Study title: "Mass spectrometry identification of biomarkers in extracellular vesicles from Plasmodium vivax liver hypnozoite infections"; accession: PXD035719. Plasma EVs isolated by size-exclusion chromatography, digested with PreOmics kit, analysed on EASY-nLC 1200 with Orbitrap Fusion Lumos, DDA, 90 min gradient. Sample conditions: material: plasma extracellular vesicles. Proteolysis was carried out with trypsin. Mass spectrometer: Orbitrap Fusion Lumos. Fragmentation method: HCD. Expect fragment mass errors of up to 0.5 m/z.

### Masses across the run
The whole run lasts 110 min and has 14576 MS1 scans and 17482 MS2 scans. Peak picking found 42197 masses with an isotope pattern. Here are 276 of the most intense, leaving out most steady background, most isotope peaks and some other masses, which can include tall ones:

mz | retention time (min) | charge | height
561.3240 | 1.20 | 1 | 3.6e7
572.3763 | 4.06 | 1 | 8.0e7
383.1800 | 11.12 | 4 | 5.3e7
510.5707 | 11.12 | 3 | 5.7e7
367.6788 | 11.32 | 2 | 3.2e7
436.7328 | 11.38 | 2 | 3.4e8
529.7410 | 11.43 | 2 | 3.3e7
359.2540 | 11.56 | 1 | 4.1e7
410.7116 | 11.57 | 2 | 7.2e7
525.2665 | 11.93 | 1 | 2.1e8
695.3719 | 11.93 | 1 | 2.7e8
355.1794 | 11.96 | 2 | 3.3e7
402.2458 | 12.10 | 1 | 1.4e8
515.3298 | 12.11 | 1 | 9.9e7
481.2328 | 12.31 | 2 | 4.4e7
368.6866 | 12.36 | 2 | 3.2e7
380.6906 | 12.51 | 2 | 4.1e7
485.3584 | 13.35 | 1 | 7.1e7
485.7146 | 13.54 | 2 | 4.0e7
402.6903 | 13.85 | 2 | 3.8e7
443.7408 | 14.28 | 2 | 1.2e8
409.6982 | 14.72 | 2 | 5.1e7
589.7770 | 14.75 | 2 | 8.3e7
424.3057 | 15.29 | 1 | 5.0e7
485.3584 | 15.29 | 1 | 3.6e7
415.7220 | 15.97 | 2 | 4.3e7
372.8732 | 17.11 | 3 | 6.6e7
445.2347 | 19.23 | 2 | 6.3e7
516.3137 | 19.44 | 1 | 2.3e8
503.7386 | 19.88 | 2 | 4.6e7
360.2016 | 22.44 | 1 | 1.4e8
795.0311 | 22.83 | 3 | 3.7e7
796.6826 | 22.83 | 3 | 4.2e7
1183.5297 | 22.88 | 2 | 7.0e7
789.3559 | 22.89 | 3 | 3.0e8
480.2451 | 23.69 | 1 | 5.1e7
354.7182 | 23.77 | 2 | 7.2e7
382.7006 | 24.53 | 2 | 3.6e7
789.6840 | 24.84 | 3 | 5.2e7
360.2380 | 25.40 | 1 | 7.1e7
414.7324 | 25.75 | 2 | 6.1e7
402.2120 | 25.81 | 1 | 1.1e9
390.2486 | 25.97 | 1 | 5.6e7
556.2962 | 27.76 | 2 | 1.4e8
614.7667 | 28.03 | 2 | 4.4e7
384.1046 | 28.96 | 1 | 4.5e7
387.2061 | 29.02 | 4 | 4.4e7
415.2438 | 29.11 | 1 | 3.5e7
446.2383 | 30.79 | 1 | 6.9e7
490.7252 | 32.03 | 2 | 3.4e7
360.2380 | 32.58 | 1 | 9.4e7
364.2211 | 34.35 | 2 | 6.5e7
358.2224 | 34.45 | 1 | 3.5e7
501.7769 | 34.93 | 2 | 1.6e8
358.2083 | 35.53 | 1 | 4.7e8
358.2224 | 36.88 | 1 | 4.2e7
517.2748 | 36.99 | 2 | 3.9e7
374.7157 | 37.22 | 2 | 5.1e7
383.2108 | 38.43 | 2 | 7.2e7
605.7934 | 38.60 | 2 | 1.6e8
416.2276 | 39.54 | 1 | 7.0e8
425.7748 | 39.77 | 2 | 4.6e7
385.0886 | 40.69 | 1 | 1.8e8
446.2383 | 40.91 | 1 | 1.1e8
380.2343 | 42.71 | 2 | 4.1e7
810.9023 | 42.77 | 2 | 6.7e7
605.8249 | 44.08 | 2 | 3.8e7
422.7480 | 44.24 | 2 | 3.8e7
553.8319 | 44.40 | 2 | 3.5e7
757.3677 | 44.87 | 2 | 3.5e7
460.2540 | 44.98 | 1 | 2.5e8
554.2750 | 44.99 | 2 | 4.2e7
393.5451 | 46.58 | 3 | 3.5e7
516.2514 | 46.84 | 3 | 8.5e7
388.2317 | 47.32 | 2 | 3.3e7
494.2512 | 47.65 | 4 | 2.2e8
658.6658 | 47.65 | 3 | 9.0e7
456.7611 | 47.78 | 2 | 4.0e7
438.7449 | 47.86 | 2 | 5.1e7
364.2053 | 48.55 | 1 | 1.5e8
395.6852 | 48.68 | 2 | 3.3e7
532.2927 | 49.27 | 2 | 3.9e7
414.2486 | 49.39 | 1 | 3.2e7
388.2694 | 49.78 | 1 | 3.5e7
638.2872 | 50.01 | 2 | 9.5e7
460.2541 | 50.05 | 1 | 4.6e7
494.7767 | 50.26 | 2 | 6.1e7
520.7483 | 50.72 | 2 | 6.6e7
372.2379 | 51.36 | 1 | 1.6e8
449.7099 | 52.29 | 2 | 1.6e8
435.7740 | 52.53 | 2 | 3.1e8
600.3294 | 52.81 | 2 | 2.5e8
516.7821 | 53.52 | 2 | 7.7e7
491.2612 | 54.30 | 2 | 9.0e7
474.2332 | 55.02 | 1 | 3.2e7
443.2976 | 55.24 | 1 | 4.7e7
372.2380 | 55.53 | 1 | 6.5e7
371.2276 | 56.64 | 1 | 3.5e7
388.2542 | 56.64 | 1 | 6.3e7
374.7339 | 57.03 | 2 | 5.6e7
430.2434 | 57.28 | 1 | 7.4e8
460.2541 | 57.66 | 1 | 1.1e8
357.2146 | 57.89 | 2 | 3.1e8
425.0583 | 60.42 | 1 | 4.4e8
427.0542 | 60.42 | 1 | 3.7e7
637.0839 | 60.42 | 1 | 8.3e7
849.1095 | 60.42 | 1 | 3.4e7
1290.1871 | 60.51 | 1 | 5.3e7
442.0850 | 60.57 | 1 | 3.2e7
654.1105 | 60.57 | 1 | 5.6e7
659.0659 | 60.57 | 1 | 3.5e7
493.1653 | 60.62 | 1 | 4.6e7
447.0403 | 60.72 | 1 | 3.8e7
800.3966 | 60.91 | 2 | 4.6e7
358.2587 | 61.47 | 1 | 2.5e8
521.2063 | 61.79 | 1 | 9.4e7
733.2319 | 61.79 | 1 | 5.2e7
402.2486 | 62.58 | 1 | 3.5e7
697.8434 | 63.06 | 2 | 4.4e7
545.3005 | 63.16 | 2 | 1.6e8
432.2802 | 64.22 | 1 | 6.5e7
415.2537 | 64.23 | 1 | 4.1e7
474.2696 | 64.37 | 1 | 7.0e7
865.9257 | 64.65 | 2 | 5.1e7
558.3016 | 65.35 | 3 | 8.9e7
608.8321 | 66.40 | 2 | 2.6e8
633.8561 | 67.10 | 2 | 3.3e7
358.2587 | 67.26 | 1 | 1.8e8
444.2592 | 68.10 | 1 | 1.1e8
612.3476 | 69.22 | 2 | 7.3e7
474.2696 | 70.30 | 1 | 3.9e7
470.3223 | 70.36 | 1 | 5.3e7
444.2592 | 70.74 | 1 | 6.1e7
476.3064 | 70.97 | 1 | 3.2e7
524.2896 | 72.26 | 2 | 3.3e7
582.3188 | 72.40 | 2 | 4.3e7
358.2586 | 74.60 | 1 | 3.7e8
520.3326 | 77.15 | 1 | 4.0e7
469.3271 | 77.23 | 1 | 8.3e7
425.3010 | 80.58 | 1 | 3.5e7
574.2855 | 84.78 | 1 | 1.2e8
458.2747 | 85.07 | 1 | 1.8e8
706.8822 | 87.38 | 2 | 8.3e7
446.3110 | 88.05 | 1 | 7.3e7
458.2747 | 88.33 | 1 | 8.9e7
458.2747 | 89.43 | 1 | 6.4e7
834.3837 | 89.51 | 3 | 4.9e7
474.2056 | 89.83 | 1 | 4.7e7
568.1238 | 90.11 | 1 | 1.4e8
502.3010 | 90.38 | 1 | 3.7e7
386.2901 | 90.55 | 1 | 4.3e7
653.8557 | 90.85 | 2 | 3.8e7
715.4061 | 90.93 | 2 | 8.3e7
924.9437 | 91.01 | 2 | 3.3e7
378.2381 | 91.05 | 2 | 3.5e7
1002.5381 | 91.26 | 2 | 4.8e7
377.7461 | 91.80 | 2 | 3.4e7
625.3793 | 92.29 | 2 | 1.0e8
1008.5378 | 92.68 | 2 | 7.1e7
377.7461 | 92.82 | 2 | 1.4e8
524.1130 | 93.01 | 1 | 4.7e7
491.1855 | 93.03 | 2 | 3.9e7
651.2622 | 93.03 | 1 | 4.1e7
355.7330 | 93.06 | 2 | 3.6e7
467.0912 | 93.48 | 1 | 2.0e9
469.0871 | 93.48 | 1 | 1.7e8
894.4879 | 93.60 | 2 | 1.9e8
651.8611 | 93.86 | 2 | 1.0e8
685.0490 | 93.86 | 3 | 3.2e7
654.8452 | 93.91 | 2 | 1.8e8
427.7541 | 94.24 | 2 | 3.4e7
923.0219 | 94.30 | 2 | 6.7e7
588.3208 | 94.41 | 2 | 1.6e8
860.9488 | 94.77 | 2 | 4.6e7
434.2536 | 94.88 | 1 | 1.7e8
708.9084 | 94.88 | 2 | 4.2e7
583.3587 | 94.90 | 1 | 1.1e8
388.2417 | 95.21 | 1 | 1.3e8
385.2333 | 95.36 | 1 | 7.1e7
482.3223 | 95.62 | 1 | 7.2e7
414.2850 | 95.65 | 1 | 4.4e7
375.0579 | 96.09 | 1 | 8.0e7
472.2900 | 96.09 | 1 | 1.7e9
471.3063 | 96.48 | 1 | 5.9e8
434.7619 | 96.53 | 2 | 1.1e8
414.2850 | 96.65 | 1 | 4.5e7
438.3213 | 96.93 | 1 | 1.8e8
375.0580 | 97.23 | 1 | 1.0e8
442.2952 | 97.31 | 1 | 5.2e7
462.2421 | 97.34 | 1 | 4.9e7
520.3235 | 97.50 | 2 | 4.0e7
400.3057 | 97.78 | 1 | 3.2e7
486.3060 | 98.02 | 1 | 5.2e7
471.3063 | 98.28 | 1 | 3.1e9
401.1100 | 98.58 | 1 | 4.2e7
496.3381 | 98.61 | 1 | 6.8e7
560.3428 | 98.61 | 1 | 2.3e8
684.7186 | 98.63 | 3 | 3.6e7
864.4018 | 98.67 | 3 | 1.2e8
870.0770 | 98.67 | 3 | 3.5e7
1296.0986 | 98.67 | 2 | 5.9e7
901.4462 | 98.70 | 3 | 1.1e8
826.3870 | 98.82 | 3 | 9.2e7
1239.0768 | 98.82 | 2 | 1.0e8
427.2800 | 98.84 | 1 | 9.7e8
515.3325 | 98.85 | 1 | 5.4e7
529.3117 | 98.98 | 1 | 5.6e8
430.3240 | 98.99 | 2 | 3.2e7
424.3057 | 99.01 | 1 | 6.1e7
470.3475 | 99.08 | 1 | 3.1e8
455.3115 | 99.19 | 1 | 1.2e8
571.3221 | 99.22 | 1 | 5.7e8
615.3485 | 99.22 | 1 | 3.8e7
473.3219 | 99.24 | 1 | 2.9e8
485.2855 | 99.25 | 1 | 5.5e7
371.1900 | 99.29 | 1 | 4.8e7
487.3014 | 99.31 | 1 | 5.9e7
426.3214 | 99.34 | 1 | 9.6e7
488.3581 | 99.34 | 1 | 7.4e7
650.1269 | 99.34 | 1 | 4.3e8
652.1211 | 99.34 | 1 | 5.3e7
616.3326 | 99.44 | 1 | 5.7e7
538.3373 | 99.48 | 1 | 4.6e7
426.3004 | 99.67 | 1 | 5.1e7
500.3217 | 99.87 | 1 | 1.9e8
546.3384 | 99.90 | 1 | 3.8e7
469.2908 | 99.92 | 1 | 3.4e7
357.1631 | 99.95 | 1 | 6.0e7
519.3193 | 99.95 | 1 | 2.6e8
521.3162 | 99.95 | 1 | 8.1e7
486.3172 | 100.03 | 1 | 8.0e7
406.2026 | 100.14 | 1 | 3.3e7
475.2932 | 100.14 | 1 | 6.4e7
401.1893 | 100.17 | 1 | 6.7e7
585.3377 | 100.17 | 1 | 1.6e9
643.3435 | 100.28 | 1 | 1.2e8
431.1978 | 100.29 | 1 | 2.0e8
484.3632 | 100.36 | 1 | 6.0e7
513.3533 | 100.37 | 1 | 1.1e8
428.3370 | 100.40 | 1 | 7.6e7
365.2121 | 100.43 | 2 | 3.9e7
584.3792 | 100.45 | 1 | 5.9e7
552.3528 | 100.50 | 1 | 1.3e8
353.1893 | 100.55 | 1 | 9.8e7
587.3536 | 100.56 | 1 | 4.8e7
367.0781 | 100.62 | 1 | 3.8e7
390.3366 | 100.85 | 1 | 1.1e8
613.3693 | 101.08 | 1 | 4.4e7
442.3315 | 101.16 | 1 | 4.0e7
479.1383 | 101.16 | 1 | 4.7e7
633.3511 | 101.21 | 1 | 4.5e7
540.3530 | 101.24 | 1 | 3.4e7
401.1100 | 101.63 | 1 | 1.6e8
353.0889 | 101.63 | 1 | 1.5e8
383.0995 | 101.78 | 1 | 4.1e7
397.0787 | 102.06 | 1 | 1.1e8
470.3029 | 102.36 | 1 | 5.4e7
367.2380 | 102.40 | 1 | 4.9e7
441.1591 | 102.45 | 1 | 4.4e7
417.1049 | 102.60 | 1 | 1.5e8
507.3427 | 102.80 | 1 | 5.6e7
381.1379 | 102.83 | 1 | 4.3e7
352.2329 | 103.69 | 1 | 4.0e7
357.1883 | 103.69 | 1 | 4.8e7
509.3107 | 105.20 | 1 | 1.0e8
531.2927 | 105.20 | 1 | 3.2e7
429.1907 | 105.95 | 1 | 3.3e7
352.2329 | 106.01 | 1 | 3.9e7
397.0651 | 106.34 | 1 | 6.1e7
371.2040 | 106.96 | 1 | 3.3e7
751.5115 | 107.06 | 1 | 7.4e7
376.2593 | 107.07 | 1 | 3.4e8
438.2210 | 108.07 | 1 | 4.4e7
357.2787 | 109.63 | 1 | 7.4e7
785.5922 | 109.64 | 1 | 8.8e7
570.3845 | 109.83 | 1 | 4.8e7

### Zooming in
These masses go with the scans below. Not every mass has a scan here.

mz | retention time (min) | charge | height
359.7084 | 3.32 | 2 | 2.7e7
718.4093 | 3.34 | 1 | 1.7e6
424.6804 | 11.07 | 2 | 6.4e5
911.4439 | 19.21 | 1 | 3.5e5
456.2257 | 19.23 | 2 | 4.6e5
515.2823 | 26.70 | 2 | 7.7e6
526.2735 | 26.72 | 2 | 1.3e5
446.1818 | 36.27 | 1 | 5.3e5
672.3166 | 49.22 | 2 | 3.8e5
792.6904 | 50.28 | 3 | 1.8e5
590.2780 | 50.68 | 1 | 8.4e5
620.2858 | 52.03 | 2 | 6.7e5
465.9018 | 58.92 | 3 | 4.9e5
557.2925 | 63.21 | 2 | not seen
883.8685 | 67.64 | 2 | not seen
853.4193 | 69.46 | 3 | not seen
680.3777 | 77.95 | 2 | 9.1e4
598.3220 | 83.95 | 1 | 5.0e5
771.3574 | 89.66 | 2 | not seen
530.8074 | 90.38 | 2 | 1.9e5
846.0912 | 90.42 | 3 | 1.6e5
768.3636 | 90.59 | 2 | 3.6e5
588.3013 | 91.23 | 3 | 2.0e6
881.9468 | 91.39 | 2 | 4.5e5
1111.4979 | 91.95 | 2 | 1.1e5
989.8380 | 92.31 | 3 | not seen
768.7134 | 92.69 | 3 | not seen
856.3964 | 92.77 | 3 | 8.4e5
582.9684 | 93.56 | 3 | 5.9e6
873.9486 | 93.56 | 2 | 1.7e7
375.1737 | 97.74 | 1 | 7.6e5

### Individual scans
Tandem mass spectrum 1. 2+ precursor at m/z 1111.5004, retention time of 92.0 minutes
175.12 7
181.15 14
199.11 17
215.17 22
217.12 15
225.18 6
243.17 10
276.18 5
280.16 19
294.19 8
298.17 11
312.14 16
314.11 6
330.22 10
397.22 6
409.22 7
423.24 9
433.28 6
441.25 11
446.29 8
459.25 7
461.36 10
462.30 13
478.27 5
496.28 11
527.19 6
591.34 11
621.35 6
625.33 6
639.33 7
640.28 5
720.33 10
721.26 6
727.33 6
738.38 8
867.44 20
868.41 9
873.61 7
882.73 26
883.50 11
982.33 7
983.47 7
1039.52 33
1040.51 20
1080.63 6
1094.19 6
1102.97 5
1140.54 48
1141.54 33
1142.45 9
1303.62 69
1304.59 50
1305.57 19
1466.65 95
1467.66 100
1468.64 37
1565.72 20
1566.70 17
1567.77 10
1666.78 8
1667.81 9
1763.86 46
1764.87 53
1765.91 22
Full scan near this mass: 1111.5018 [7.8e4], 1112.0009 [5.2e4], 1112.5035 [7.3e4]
Peak assignments: y1 +R at 175.12, y2 +T at 276.18, y3 +W at 462.30, y4 +E at 591.34, y5 +E at 720.33, y6 +F at 867.44, y7 +D at 982.33, y8 +G at 1039.52, y9 +T at 1140.54, y10 +Y at 1303.62, y11 +Y at 1466.65, y12 +V at 1565.72, y13 +T at 1666.78, y14 +P at 1763.86, y14^2+ at 882.73, b2 +EL at 243.17, b3 +S at 330.22, b4 +E at 459.25, y14-18^2+ at 873.61, b2-18 at 225.18, b3-18 at 312.14, b4-18 at 441.25, b6-18 at 639.33, b7-18 at 738.38, a2 at 215.17, y5 isotope at 721.26, y6 isotope at 868.41, y8 isotope at 1040.51, y9 isotope at 1141.54, y10 isotope at 1304.59, y11 isotope at 1467.66, y12 isotope at 1566.70, y13 isotope at 1667.81, y14 isotope at 1764.87
Interpretation: ELSEPTVYYTGDFEEWTR (secure, 99%)

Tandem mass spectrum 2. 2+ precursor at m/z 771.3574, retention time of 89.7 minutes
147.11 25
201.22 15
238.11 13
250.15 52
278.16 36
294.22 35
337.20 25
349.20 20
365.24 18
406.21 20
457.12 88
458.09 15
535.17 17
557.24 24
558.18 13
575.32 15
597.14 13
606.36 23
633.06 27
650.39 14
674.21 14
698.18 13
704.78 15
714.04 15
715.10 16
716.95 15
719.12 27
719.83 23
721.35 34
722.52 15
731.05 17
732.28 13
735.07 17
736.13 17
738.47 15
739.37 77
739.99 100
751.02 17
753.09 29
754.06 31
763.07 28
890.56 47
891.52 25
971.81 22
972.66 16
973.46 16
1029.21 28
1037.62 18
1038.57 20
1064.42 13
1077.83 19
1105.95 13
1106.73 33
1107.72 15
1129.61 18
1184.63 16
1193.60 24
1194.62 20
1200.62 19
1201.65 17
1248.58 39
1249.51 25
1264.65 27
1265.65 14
Peak assignments: y1 +K at 147.11, y2 +F at 294.22, y3 +A at 365.24, y6 +AGL at 606.36, y8 +M[Oxidation]D[Cation:Na] at 890.56, y9 +F at 1037.62, y11 +GV at 1193.60, y12 +A at 1264.65, y12^2+ at 633.06, b2 +NY at 278.16, b3 +A at 349.20, b4 +G at 406.21, b10 at 1064.42, b12 +LA at 1248.58, a2 at 250.15, y8 isotope at 891.52, y11 isotope at 1194.62, b12 isotope at 1249.51, y12 isotope at 1265.65
Interpretation: NYAGVFM[Oxidation]DAGLAFK and a sodium ion in place of a proton (+21.982 Da), position not fixed by the fragments (probable, 90%)

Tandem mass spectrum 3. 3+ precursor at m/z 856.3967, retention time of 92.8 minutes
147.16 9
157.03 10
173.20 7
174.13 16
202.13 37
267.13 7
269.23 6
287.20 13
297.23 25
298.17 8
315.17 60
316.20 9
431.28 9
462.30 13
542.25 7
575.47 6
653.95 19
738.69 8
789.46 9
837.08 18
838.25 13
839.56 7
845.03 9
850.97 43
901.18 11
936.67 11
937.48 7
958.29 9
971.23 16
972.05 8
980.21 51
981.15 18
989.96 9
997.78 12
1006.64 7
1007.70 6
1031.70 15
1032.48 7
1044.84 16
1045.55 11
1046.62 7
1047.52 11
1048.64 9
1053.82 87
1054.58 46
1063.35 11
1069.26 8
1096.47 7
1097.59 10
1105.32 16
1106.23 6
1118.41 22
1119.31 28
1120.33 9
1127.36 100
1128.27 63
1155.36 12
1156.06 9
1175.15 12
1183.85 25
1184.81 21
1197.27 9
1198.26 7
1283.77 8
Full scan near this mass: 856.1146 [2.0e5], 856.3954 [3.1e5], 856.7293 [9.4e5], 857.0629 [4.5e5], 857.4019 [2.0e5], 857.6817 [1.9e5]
Peak assignments: y1 +K at 147.16, y4 +GNL at 431.28, y10 at 1047.52, y15^2+ at 837.08, y16^2+ +Q at 901.18, y17^2+ +A at 936.67, y18^2+ +S at 980.21, y19^2+ +F at 1053.82, y20^2+ +F at 1127.36, y21^2+ +L at 1183.85, b2 +NS at 202.13, b3 +L at 315.17, b4 +F at 462.30, b11^2+ at 653.95, b19^2+ at 1069.26, b20^2+ +G at 1097.59, y5-18 at 542.25, b3-18 at 297.23, a2 at 174.13, a3 at 287.20, y10 isotope at 1048.64
Interpretation: NSLFFSAQPFEITASTNNEGNLK, carrying a calcium ion in place of two protons (+37.947 Da) at an undetermined site (uncertain, 40%); alternatively another sequence or form (uncertain, 60%)

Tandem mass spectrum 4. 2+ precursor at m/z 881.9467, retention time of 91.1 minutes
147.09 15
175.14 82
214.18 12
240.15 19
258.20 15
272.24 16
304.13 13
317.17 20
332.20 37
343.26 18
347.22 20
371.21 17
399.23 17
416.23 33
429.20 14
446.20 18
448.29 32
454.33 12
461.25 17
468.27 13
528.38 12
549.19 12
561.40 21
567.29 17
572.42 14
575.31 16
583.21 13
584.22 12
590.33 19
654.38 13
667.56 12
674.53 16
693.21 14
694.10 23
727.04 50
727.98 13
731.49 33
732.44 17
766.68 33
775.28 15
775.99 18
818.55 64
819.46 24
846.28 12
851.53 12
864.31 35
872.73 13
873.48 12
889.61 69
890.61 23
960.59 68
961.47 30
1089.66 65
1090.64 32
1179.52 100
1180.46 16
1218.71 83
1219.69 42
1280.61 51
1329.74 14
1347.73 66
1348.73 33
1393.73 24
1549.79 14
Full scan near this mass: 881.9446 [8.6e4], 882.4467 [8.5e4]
Peak assignments: y1 +K at 147.09, y3 +SL at 347.22, y4 +T at 448.29, y5 +L at 561.40, y7 +GL at 731.49, y8 +S at 818.55, y9 +A at 889.61, y10 +A at 960.59, y11 +E at 1089.66, y12 +E at 1218.71, y13 +E at 1347.73, y14 +W[Oxidation] at 1549.79, b2 +VN at 214.18, b3 +W[Oxidation] at 416.23, y13-18 at 1329.74, b3-17 at 399.23, b4-17 at 528.38, y6 or y13^2+ at 674.53, a6 or y14^2+ at 775.28, y7 isotope at 732.44, y8 isotope at 819.46, y9 isotope at 890.61, y10 isotope at 961.47, y11 isotope at 1090.64, y12 isotope at 1219.69, y13 isotope at 1348.73
Interpretation: VNW[Oxidation]EEEAASGLLTSLK (probable, 90%)

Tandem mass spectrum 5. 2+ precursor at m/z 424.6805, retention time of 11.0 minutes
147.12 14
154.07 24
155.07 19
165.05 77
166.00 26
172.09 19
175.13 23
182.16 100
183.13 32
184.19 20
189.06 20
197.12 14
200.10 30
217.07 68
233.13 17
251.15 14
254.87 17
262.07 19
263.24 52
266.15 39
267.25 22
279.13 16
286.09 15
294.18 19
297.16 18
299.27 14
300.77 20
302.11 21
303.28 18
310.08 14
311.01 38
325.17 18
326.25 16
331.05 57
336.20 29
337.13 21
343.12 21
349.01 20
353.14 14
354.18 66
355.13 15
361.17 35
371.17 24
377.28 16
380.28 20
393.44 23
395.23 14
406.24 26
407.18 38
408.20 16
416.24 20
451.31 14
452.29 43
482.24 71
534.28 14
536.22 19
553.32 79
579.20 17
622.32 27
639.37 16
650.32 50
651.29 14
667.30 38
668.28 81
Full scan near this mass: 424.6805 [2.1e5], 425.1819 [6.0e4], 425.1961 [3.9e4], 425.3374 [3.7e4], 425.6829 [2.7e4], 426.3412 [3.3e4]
Peak assignments: y1 +Y at 182.16, b2 +SE at 217.07, b3 +H at 354.18, b4 +Q at 482.24, b5 +A at 553.32, b6 +N at 667.30, y2-17 at 279.13, b3-18 at 336.20, b5-17 at 536.22, a2 at 189.06, b3 isotope at 355.13
Interpretation: SEHQANY (probable, 95%)

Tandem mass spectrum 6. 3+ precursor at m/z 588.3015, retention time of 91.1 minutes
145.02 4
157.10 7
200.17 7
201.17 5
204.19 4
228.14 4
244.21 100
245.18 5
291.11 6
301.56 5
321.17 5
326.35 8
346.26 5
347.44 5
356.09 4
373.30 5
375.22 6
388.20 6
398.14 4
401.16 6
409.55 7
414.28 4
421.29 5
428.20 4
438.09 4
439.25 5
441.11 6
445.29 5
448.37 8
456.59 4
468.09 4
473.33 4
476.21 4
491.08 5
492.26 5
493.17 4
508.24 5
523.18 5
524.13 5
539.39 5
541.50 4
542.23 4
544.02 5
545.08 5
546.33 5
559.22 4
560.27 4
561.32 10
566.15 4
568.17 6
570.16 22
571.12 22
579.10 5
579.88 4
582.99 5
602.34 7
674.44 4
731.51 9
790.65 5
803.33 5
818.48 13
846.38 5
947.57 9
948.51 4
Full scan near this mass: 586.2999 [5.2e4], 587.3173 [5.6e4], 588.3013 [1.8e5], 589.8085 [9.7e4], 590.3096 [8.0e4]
Same neutral mass as scan 4, in a different charge state and at about the same time. Shared peaks include scan 4's y4, y5, y7 and y8.
Peak assignments: y4 at 448.37, y5 +L at 561.32, y7 +GL at 731.51, y8 +S at 818.48, y9^2+ +A at 445.29, b6 at 803.33, a3 at 388.20
Interpretation: VNW[Oxidation]EEEAASGLLTSLK (favoured, 70%); alternatively another sequence or form (outside chance, 30%)

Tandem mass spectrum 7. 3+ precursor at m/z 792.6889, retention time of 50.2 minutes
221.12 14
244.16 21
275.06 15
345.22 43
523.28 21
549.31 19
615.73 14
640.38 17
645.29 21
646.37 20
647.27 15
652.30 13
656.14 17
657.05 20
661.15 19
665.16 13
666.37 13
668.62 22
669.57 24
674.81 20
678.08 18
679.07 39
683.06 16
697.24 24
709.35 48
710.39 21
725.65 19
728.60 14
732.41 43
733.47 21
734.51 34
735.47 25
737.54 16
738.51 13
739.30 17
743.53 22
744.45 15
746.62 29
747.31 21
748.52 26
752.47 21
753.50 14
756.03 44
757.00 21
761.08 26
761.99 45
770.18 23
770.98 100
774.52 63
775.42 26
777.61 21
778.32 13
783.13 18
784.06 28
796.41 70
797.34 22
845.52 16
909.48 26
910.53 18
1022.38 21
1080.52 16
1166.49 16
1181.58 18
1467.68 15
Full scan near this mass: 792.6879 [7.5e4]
Peak assignments: y4 at 523.28, y5 +E at 652.30, y6 +G at 709.35, y7 +S at 796.41, y8 +L at 909.48, y14^2+ at 756.03, y18^2+ at 1022.38, b2 +YG at 221.12, b9 at 1080.52, b10 +T at 1181.58, b13 +TGQ at 1467.68, b13^2+ at 734.51, y7-18 at 778.32, y7 isotope at 797.34, y8 isotope at 910.53
Interpretation: YGLSC[Carbamidomethyl]ERDVTTGQLSGESNM[Oxidation]R (secure, 99%)

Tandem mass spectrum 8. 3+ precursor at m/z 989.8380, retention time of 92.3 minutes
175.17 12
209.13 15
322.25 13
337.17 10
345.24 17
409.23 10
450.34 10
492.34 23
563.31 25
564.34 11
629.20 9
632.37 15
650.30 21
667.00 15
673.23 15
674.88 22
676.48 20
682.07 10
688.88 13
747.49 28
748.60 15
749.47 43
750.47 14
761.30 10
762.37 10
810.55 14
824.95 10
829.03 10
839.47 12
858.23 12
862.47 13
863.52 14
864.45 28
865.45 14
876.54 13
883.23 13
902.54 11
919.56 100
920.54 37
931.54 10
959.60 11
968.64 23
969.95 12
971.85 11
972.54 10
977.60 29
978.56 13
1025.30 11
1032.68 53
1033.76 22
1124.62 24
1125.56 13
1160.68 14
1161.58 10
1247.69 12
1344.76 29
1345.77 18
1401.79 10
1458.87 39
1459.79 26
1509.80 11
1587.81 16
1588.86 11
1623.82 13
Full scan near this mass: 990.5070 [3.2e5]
Peak assignments: y1 +R at 175.17, y3 +AV at 345.24, y4 +F at 492.34, y5 +A at 563.31, y6 +L at 676.48, y7 +A at 747.49, y8 +D at 862.47, y9 +G at 919.56, y10 +I at 1032.68, y11 +Q at 1160.68, y12 +S at 1247.69, y13 +P at 1344.76, y14 +G at 1401.79, y15 +G at 1458.87, y16 +E at 1587.81, b2 +AH at 209.13, b3 +L at 322.25, b4 +Q at 450.34, b6 +SL at 650.30, b7 +V at 749.47, b8 +D at 864.45, b9 +L at 977.60, b10 +M[Oxidation] at 1124.62, b13 +QQE at 1509.80, b15 +GG at 1623.82, b18^2+ +PSQ at 968.64, b19^2+ +I at 1025.30, y9-17 at 902.54, b6-18 at 632.37, b9-18 or b18-18^2+ at 959.60, y5 isotope at 564.34, y7 isotope at 748.60, b7 isotope at 750.47, b8 isotope at 865.45, y9 isotope at 920.54, b9 isotope at 978.56, y10 isotope at 1033.76, b10 isotope at 1125.56, y11 isotope at 1161.58, y13 isotope at 1345.77, y15 isotope at 1459.79, y16 isotope at 1588.86
Interpretation: AHLQSLVDLM[Oxidation]QQEGGPSQIGDALAFAVR (secure, 99%)

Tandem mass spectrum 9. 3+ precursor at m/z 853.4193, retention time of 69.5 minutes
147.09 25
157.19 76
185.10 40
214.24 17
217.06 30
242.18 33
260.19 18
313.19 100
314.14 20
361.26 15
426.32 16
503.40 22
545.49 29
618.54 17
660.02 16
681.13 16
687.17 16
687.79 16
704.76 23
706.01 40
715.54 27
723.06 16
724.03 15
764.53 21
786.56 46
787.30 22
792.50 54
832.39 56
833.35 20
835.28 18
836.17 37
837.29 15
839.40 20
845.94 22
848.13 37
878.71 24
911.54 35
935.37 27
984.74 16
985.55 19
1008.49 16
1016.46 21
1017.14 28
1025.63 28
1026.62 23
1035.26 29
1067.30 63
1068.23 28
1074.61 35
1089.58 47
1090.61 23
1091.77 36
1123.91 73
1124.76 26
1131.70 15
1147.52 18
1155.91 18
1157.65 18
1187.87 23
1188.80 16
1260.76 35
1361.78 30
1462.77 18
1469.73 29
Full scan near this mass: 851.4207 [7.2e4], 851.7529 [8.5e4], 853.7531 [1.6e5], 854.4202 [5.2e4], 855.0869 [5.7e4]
Peak assignments: y1 +K at 147.09, y2 +L at 260.19, y3 +T at 361.26, y5 +AA at 503.40, y6 +D at 618.54, y10 at 1089.58, y10^2+ at 545.49, y17^2+ at 935.37, y18^2+ +Y at 1016.46, y19^2+ +T at 1067.30, y20^2+ +L at 1123.91, y21^2+ +Q at 1187.87, y21^3+ at 792.50, b2 +AI at 185.10, b3 +Q at 313.19, b4 +L at 426.32, b13 at 1469.73, y2-18 at 242.18, a2 at 157.19, y10 isotope at 1090.61
Interpretation: AIQLTYNPDESSKPNM[Oxidation]IDAATLK and a sodium ion in place of a proton (+21.982 Da), position not fixed by the fragments (probable, 90%)

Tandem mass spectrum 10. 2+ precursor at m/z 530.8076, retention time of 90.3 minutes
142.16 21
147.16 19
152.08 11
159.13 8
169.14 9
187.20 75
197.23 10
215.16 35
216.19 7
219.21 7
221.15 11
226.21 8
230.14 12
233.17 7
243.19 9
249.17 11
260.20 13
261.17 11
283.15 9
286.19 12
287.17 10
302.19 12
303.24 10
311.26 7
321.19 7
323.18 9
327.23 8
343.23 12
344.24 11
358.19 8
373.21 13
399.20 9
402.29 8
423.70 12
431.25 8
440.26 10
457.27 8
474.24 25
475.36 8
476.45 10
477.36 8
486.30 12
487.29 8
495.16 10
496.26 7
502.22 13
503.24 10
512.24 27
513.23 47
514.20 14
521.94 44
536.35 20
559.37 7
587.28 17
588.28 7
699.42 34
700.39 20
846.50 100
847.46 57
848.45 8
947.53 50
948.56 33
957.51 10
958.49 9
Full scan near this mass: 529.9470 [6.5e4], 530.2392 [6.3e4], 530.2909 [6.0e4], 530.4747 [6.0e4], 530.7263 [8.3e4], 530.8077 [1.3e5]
Peak assignments: y1 +K at 147.16, y2 +I at 260.20, y3 +L at 373.21, y4 +Y at 536.35, y5 +Y at 699.42, y6 +F at 846.50, y7 +T at 947.53, y7^2+ at 474.24, b2 +LT at 215.16, y2-17 at 243.19, b2-18 at 197.23, a2 at 187.20, prec-18^2+ at 521.94, y5 isotope at 700.39, y6 isotope at 847.46, y7 isotope at 948.56
Interpretation: LTFYYLIK (secure, 99%)

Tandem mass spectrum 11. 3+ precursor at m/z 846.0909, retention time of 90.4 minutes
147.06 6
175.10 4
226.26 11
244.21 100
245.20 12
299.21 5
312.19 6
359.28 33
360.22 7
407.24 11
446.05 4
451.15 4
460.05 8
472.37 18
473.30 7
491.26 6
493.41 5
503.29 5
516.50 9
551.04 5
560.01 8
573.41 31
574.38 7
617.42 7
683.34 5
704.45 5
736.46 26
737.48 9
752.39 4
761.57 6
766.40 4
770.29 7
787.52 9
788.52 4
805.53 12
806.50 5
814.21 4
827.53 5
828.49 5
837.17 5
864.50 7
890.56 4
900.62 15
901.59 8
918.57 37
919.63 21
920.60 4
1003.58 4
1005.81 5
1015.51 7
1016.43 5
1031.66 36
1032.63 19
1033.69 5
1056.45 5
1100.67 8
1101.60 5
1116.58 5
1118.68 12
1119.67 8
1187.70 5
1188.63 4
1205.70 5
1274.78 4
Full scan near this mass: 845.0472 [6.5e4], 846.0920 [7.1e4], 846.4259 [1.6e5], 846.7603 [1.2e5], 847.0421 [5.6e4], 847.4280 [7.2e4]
Peak assignments: y1 +K at 147.06, y2 +P at 244.21, y3 +D at 359.28, y4 +L at 472.37, y5 +T at 573.41, y6 +Y at 736.46, y7 +Q at 864.50, y8 +C[Trioxidation] at 1015.51, y9 +T at 1116.58, b4 at 407.24, b6 +PL at 617.42, b7 +S at 704.45, b8 +T at 805.53, b9 +L at 918.57, b9^2+ at 460.05, b10 +I at 1031.66, b10^2+ at 516.50, b11 +S at 1118.68, b11^2+ at 560.01, b12 +S at 1205.70, b15^2+ +SQT at 761.57, b16^2+ +C[Trioxidation] at 837.17, y2-18 at 226.26, b8-18 at 787.52, b9-18 at 900.62, b11-18 at 1100.67, b12-18 at 1187.70, b13-18 at 1274.78, a9 at 890.56, y3 isotope at 360.22, y4 isotope at 473.30, y5 isotope at 574.38, y6 isotope at 737.48, b8-18 isotope at 788.52, b8 isotope at 806.50, b9-18 isotope at 901.59, b9 isotope at 919.63, y8 isotope at 1016.43, b10 isotope at 1032.63, b11-18 isotope at 1101.60, b11 isotope at 1119.67, b12-18 isotope at 1188.63
Interpretation: GLVHPLSTLISSSQTC[Trioxidation]QYTLDPK (probable, 90%)

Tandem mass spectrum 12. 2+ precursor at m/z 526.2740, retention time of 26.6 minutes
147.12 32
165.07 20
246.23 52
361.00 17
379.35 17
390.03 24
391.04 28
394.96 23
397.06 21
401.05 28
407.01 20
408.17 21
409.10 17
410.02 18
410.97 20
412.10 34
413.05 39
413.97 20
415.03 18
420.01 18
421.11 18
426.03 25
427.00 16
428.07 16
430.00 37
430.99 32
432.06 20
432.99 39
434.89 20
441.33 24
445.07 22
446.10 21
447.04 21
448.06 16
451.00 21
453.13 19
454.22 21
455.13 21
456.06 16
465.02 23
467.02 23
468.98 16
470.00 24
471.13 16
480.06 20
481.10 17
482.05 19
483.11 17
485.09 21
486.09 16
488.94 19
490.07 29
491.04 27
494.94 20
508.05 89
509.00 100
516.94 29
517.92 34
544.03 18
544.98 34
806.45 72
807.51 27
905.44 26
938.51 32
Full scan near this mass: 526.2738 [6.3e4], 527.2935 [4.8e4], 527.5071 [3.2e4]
Peak assignments: y1 +K at 147.12, y2 +V at 246.23, y7^2+ at 441.33, y8 +G at 938.51, y8^2+ at 470.00, b7 at 806.45, b8 +V at 905.44, b7 isotope at 807.51
Interpretation: IGQQEVEVK and a sodium ion in place of a proton (+21.982 Da), position not fixed by the fragments (probable, 90%)

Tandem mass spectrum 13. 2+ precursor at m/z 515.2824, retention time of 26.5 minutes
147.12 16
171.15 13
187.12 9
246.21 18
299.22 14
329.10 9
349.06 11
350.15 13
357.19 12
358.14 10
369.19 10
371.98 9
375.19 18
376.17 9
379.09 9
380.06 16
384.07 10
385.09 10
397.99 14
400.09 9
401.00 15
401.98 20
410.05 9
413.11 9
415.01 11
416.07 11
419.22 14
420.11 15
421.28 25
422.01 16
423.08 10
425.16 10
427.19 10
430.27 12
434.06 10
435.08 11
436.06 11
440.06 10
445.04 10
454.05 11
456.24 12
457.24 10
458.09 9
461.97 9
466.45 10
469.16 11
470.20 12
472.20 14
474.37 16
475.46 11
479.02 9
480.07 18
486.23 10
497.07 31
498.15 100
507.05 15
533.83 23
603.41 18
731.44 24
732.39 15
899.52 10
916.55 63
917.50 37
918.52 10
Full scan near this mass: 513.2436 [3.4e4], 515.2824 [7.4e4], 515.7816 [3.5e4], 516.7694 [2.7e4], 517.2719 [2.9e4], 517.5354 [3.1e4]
Compared with scan 12, this peptide measures about 21.98 Da lighter. The peaks in common include that scan's y1 and y2. Shifted by that mass, divided by the ion's charge: that scan's y7^2+ to 430.27, y8 to 916.55.
Peak assignments: y1 +K at 147.12, y2 +V at 246.21, y3 +E at 375.19, y4 +V at 474.37, y5 +E at 603.41, y6 +Q at 731.44, y7^2+ +Q at 430.27, y8 +G at 916.55, b2 +IG at 171.15, b3 +Q at 299.22, b4 +Q at 427.19, y8-17 at 899.52, y8 isotope at 917.50
Interpretation: IGQQEVEVK (secure, 99%)

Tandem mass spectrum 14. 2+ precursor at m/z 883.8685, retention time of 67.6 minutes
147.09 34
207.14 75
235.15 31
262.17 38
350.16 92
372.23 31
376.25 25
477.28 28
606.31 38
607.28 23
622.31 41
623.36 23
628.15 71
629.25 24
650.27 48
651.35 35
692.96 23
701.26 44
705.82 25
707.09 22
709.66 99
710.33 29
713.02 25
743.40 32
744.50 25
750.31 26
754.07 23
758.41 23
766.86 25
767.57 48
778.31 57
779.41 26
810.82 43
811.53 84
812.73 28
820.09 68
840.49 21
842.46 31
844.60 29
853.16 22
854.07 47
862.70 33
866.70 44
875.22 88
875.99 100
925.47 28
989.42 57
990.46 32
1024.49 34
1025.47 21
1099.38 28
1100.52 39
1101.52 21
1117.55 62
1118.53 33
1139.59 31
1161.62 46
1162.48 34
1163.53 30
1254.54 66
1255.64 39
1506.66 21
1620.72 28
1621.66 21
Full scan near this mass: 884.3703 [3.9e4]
Peak assignments: y1 +K at 147.09, y2 +D at 262.17, y3 +N at 376.25, y4 +T at 477.28, y6 +DE[Cation:Na] at 743.40, y7 +V at 842.46, y8 +F at 989.42, y9 +Q at 1117.55, y10 +H at 1254.54, y11^2+ +Y at 709.66, y12^2+ +D at 766.86, y13^2+ +F at 840.49, b2 +SF at 235.15, b3 +D at 350.16, b5 +YH at 650.27, b6 +Q at 778.31, b7 +F at 925.47, b8 +V at 1024.49, b9 +D at 1139.59, b13 at 1620.72, b13^2+ at 810.82, y9-18 at 1099.38, a2 at 207.14, a5 at 622.31, a6 at 750.31, y5 or y10^2+ at 628.15, prec-18^2+ at 875.22, b6 isotope at 779.41, y8 isotope at 990.46, b8 isotope at 1025.47, y9 isotope at 1118.53, y10 isotope at 1255.64, b13 isotope at 1621.66
Interpretation: SFDYHQFVDETNDK and a sodium ion in place of a proton (+21.982 Da), position not fixed by the fragments (probable, 90%)

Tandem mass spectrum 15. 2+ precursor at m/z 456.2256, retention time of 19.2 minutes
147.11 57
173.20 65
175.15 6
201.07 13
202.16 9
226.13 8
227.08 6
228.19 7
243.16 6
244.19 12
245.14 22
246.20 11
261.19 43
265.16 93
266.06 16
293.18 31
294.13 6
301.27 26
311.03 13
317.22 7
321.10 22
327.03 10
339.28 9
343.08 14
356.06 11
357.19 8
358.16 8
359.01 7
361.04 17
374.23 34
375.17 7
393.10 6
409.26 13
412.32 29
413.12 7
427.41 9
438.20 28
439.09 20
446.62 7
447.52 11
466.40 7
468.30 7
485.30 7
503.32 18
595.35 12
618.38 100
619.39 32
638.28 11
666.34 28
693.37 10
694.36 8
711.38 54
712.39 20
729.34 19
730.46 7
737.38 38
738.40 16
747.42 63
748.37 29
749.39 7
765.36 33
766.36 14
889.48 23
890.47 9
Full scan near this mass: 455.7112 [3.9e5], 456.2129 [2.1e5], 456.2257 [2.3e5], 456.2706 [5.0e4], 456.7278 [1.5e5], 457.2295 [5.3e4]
Peak assignments: y1 +K at 147.11, y3 +AV at 317.22, y6 +NE[Cation:Na]E at 711.38, b2 +SL at 201.07, b4 +NE[Cation:Na] at 466.40, b5 +E at 595.35, b6 +A at 666.34, b7 +V at 765.36, y2-18 at 228.19, y6-18 at 693.37, b7-18 at 747.42, a2 at 173.20, prec-18^2+ at 447.52, y6 isotope at 712.39, b7 isotope at 766.36
Interpretation: SLNEEAVK with a sodium ion in place of a proton (+21.982 Da) (unlocalised) (probable, 90%)

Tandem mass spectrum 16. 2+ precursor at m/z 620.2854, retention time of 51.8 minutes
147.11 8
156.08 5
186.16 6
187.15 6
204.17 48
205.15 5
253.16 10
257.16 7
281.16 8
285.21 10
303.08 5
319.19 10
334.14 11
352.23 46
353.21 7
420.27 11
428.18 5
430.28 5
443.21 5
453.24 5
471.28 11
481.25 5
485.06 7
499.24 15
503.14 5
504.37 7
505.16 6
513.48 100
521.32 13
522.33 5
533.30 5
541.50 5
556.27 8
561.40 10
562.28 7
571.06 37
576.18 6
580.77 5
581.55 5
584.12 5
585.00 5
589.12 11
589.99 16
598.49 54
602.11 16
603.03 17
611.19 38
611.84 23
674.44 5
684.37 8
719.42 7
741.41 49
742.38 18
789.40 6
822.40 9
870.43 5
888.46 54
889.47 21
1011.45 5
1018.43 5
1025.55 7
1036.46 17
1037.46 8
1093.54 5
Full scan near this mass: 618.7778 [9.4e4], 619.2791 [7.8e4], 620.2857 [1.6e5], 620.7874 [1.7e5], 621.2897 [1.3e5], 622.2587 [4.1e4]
Peak assignments: y1 +K at 147.11, y2 +G at 204.17, y3 +D at 319.19, y4 +T at 420.27, y5 +T at 521.32, y6 +Y at 684.37, y7 +G at 741.41, y8 +F at 888.46, y9 +H at 1025.55, y9^2+ at 513.48, y10^2+ +D at 571.06, b3 +VDH at 352.23, b4 +F at 499.24, b5 +G at 556.27, b6 +Y at 719.42, b9 +TTD at 1036.46, b10 +G at 1093.54, y2-18 at 186.16, y8-18 at 870.43, b3-18 at 334.14, b4-18 at 481.25, b9-18 at 1018.43, a4 at 471.28, prec-18^2+ at 611.19, b3 isotope at 353.21, y5 isotope at 522.33, y7 isotope at 742.38, y8 isotope at 889.47, b9 isotope at 1037.46
Interpretation: VDHFGYTTDGK (secure, 99%)

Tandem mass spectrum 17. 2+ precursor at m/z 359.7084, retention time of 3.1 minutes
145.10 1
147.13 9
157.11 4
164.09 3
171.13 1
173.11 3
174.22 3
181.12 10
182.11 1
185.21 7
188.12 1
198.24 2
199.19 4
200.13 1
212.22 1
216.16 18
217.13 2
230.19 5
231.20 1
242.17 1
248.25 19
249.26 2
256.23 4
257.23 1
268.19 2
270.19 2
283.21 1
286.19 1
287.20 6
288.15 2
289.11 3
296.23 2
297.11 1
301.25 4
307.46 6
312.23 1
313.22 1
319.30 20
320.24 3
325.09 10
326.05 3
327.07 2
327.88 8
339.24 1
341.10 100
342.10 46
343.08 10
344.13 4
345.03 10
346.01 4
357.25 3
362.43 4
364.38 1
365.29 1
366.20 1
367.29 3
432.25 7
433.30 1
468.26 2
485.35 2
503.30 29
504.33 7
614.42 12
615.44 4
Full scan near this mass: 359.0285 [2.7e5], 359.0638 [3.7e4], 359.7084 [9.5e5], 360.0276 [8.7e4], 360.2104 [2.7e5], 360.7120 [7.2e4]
Peak assignments: y1 +K at 147.13, y2 +T at 248.25, y3 +A at 319.30, y4 +I at 432.25, y5 +A at 503.30, b2 +SQ at 216.16, b3 +A at 287.20, y2-18 at 230.19, y3-18 at 301.25, y5-18 at 485.35, y6-17 at 614.42, b2-17 at 199.19, b3-17 at 270.19, y4 isotope at 433.30, y5 isotope at 504.33, y6-17 isotope at 615.44
Interpretation: SQAIATK (secure, 98%)

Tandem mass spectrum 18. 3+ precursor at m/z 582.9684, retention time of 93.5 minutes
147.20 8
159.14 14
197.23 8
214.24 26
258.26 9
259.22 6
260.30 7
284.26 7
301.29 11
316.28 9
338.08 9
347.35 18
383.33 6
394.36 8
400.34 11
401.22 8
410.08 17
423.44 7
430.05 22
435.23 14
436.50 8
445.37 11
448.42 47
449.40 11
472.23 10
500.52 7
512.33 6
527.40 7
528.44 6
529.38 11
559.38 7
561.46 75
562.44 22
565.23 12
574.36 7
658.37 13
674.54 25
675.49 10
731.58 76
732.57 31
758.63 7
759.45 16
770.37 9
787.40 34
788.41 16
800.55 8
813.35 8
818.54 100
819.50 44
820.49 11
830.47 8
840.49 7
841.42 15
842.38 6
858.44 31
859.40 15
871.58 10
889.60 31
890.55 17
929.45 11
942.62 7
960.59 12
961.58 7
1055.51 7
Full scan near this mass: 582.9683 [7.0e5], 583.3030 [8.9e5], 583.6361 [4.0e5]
Against scan 4, the neutral mass is about 16.00 Da lighter. The peaks in common include scan 4's y1, y3, y4, y5, y7, y8, y9 and y10. Moved by the same mass: that scan's b3 to 400.34.
Peak assignments: y1 +K at 147.20, y2 +L at 260.30, y3 +S at 347.35, y4 +T at 448.42, y5 +L at 561.46, y6 +L at 674.54, y6^2+ at 338.08, y7 +G at 731.58, y8 +S at 818.54, y8^2+ at 410.08, y9 +A at 889.60, y9^2+ at 445.37, y10 +A at 960.59, b2 +VN at 214.24, b3 +W at 400.34, b4 +E at 529.38, b5 +E at 658.37, b6 +E at 787.40, b7 +A at 858.44, b8 +A at 929.45, y8-18 at 800.55, y9-18 at 871.58, y9-18^2+ at 436.50, y10-18 at 942.62, y14-18^2+ at 758.63, b2-17 at 197.23, b3-17 at 383.33, b4-17 at 512.33, b6-17 at 770.37, b7-18 at 840.49, b7-17 at 841.42, b10-18 at 1055.51, a6 at 759.45, a7 at 830.47, imm W at 159.14, y4 isotope at 449.40, y5 isotope at 562.44, y6 isotope at 675.49, y7 isotope at 732.57, b6 isotope at 788.41, y8 isotope at 819.50, b7-17 isotope at 842.38, b7 isotope at 859.40, y9 isotope at 890.55, y10 isotope at 961.58
Interpretation: VNWEEEAASGLLTSLK (secure, 99%)

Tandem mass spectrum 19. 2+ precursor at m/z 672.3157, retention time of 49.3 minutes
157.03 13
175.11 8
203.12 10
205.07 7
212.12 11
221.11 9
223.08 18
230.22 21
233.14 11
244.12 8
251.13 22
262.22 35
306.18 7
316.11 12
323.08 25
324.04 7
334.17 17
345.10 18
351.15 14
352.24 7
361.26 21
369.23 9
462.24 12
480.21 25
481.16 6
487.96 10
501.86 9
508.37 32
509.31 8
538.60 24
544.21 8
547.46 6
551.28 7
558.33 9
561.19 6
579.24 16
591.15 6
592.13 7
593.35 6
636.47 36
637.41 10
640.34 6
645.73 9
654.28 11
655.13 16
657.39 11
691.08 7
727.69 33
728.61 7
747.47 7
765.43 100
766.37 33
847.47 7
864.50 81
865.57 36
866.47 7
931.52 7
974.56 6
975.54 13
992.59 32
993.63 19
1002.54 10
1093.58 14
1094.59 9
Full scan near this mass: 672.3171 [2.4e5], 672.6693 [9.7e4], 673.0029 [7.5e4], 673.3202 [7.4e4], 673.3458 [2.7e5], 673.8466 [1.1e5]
Peak assignments: y1 +R at 175.11, y2 +S at 262.22, y3 +V at 361.26, y4 +F at 508.37, y5 +Q at 636.47, y6 +E at 765.43, y7 +V at 864.50, y8 +Q at 992.59, y9 +T at 1093.58, y9^2+ at 547.46, b2 +M[Dioxidation]S at 251.13, b4 +TQ at 480.21, b5 +V at 579.24, y2-18 at 244.12, y6-18 at 747.47, y7-17 at 847.47, y8-18 at 974.56, y8-17 at 975.54, y8-18^2+ at 487.96, b2-18 at 233.14, b3-18 at 334.17, b4-18 at 462.24, b5-18 at 561.19, a2 at 223.08, a5 at 551.28, b4 isotope at 481.16, y4 isotope at 509.31, y5 isotope at 637.41, y6 isotope at 766.37, y7 isotope at 865.57, y8 isotope at 993.63, y9 isotope at 1094.59
Interpretation: M[Dioxidation]STQVEQFVSR (probable, 85%); alternatively another sequence or form (outside chance, 15%)

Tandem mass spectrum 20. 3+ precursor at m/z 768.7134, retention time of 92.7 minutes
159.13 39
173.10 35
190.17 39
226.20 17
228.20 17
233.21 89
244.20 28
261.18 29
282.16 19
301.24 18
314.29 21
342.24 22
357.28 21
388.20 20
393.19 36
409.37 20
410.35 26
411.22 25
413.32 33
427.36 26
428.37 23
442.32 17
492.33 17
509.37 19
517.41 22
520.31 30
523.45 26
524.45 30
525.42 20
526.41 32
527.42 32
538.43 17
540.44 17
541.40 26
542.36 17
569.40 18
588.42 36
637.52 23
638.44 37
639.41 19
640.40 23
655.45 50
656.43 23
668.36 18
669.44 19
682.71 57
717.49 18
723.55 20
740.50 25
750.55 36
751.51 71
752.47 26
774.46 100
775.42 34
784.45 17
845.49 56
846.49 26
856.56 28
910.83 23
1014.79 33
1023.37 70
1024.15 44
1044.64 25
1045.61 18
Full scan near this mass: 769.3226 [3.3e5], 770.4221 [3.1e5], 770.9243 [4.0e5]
Peak assignments: y4 at 517.41, y5 +A at 588.42, y6 +E at 717.49, y7 +G at 774.46, y8 +A at 845.49, b7 at 784.45, b6-17 at 668.36, b10-18^2+ at 526.41, a3 at 244.20, imm W at 159.13, y7 isotope at 775.42, y8 isotope at 846.49
Interpretation: VDGIWNVEVGENFAGEATLQR (probable, 90%)

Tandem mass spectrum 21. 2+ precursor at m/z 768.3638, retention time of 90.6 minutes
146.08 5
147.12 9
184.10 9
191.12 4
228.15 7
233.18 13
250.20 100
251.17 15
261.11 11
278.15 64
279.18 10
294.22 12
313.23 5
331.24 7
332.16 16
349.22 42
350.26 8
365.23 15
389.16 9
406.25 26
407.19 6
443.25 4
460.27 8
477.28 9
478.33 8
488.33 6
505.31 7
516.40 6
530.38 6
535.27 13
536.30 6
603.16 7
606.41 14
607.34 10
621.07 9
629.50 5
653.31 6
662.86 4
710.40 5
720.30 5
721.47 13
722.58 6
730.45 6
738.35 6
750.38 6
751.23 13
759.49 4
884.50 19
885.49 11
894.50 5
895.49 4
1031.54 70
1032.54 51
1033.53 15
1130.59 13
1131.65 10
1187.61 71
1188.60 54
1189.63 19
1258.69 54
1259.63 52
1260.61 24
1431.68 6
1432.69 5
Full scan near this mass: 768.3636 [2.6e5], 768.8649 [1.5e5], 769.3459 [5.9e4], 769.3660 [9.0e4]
Against scan 2, this peptide measures about 5.99 Da lighter. The peaks in common include that scan's b2, b3, b4, y1, y2, y3 and y6. Shifted by that mass: scan 2's y8 to 884.50, y9 to 1031.54, y11 to 1187.61, y12 to 1258.69.
Peak assignments: y1 +K at 147.12, y2 +F at 294.22, y3 +A at 365.23, y4 +L at 478.33, y5 +G at 535.27, y6 +A at 606.41, y7 +D at 721.47, y8 +M[Dioxidation] at 884.50, y9 +F at 1031.54, y9^2+ at 516.40, y10 +V at 1130.59, y11 +G at 1187.61, y12 +A at 1258.69, b2 +NY at 278.15, b3 +A at 349.22, b4 +G at 406.25, b5 +V at 505.31, y4-18 at 460.27, y12-18^2+ at 621.07, b2-17 at 261.11, b3-18 at 331.24, b3-17 at 332.16, b4-17 at 389.16, b5-17 at 488.33, a2 at 250.20, a5 at 477.28, prec-18^2+ at 759.49, b3 isotope at 350.26, b4 isotope at 407.19, y7 isotope at 722.58, y8 isotope at 885.49, y9 isotope at 1032.54, y10 isotope at 1131.65, y11 isotope at 1188.60, y12 isotope at 1259.63
Interpretation: NYAGVFM[Dioxidation]DAGLAFK (probable, 90%)

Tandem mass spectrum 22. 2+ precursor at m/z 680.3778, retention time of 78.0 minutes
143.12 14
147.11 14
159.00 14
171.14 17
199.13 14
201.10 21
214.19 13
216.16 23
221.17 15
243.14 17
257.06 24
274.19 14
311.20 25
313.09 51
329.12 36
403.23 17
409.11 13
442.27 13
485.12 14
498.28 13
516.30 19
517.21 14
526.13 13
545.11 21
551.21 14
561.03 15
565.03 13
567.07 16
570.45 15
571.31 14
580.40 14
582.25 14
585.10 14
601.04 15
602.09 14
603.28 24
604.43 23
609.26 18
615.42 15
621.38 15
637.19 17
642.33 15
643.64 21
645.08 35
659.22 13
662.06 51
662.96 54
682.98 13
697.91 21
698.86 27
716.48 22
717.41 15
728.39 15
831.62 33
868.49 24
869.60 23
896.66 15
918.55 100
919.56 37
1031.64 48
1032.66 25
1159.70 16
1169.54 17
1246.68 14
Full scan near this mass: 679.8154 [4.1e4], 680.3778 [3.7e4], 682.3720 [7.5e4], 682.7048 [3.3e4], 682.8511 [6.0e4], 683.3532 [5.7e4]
Peak assignments: y2 +VR at 274.19, y3 +E at 403.23, y4 +L at 516.30, y5 +S at 603.28, y6 +L at 716.48, y7 +D at 831.62, y8 +S at 918.55, y9 +L at 1031.64, y10 +Q at 1159.70, y10^2+ at 580.40, y11 +S at 1246.68, b2 +IS at 201.10, b3 +Q at 329.12, b4 +L at 442.27, y4-18 at 498.28, b3-18 at 311.20, y8 isotope at 919.56, y9 isotope at 1032.66
Interpretation: ISQLSDLSLEVR (secure, 99%)

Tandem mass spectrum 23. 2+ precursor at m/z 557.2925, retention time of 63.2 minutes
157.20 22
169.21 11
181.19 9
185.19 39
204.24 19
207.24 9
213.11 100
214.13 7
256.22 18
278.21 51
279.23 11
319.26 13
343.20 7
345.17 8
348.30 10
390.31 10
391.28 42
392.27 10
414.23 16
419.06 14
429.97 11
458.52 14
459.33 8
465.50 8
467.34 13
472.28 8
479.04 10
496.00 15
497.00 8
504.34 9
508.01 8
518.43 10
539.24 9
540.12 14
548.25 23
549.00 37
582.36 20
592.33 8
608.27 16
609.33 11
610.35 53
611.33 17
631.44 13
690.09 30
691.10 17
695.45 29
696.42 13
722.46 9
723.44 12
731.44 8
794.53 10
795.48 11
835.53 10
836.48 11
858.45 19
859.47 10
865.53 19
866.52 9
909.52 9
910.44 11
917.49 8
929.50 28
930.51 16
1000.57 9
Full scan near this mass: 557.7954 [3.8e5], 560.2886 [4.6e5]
Peak assignments: y4 at 582.36, y5 +L at 695.45, y5^2+ at 348.30, y6 +Y at 858.45, y6^2+ at 429.97, y7 +A at 929.50, y7^2+ at 465.50, y8 +A at 1000.57, b2 +LA at 185.19, b3 +A at 256.22, a4 at 391.28, a5 at 504.34, a2 or y1-18 at 157.20, prec-18^2+ at 548.25, y5 isotope at 696.42, y6 isotope at 859.47, y7 isotope at 930.51
Interpretation: LAAYLM[Dioxidation]LMR (favoured, 75%); alternatively LAAYLMLM[Dioxidation]R (outside chance, 15%)
The doubt is over which residue is modified.

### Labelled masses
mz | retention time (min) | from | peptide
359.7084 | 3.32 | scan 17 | SQAIATK
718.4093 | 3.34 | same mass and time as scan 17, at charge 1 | SQAIATK
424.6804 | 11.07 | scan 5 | SEHQANY
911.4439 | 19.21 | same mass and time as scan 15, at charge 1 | SLNEEAVK plus a sodium ion in place of a proton (+21.982 Da), site not determined
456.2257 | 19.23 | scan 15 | SLNEEAVK + a sodium ion in place of a proton (+21.982 Da) (site open)
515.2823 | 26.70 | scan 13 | IGQQEVEVK
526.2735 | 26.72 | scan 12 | IGQQEVEVK plus a sodium ion in place of a proton (+21.982 Da), site not determined
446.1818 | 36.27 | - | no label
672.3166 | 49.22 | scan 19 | M[Dioxidation]STQVEQFVSR
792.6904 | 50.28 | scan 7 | YGLSC[Carbamidomethyl]ERDVTTGQLSGESNM[Oxidation]R
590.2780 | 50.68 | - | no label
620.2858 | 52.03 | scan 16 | VDHFGYTTDGK
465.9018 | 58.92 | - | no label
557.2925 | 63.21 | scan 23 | LAAYLM[Dioxidation]LMR (site uncertain)
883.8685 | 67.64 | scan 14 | SFDYHQFVDETNDK plus a sodium ion in place of a proton (+21.982 Da), site not determined
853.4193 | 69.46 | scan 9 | AIQLTYNPDESSKPNM[Oxidation]IDAATLK with a sodium ion in place of a proton (+21.982 Da) (unlocalised)
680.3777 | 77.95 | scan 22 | ISQLSDLSLEVR
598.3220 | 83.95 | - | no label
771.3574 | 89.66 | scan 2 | NYAGVFM[Oxidation]DAGLAFK, carrying a sodium ion in place of a proton (+21.982 Da) at an undetermined site
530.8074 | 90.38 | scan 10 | LTFYYLIK
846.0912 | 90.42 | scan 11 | GLVHPLSTLISSSQTC[Trioxidation]QYTLDPK
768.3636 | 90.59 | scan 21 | NYAGVFM[Dioxidation]DAGLAFK
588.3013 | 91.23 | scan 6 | VNW[Oxidation]EEEAASGLLTSLK (uncertain)
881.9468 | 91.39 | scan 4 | VNW[Oxidation]EEEAASGLLTSLK
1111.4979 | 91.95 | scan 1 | ELSEPTVYYTGDFEEWTR
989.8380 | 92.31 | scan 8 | AHLQSLVDLM[Oxidation]QQEGGPSQIGDALAFAVR
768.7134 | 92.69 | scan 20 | VDGIWNVEVGENFAGEATLQR
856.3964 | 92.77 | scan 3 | NSLFFSAQPFEITASTNNEGNLK, carrying a calcium ion in place of two protons (+37.947 Da) at an undetermined site (only a guess)
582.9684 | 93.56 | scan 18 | VNWEEEAASGLLTSLK
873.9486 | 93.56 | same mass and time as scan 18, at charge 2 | VNWEEEAASGLLTSLK
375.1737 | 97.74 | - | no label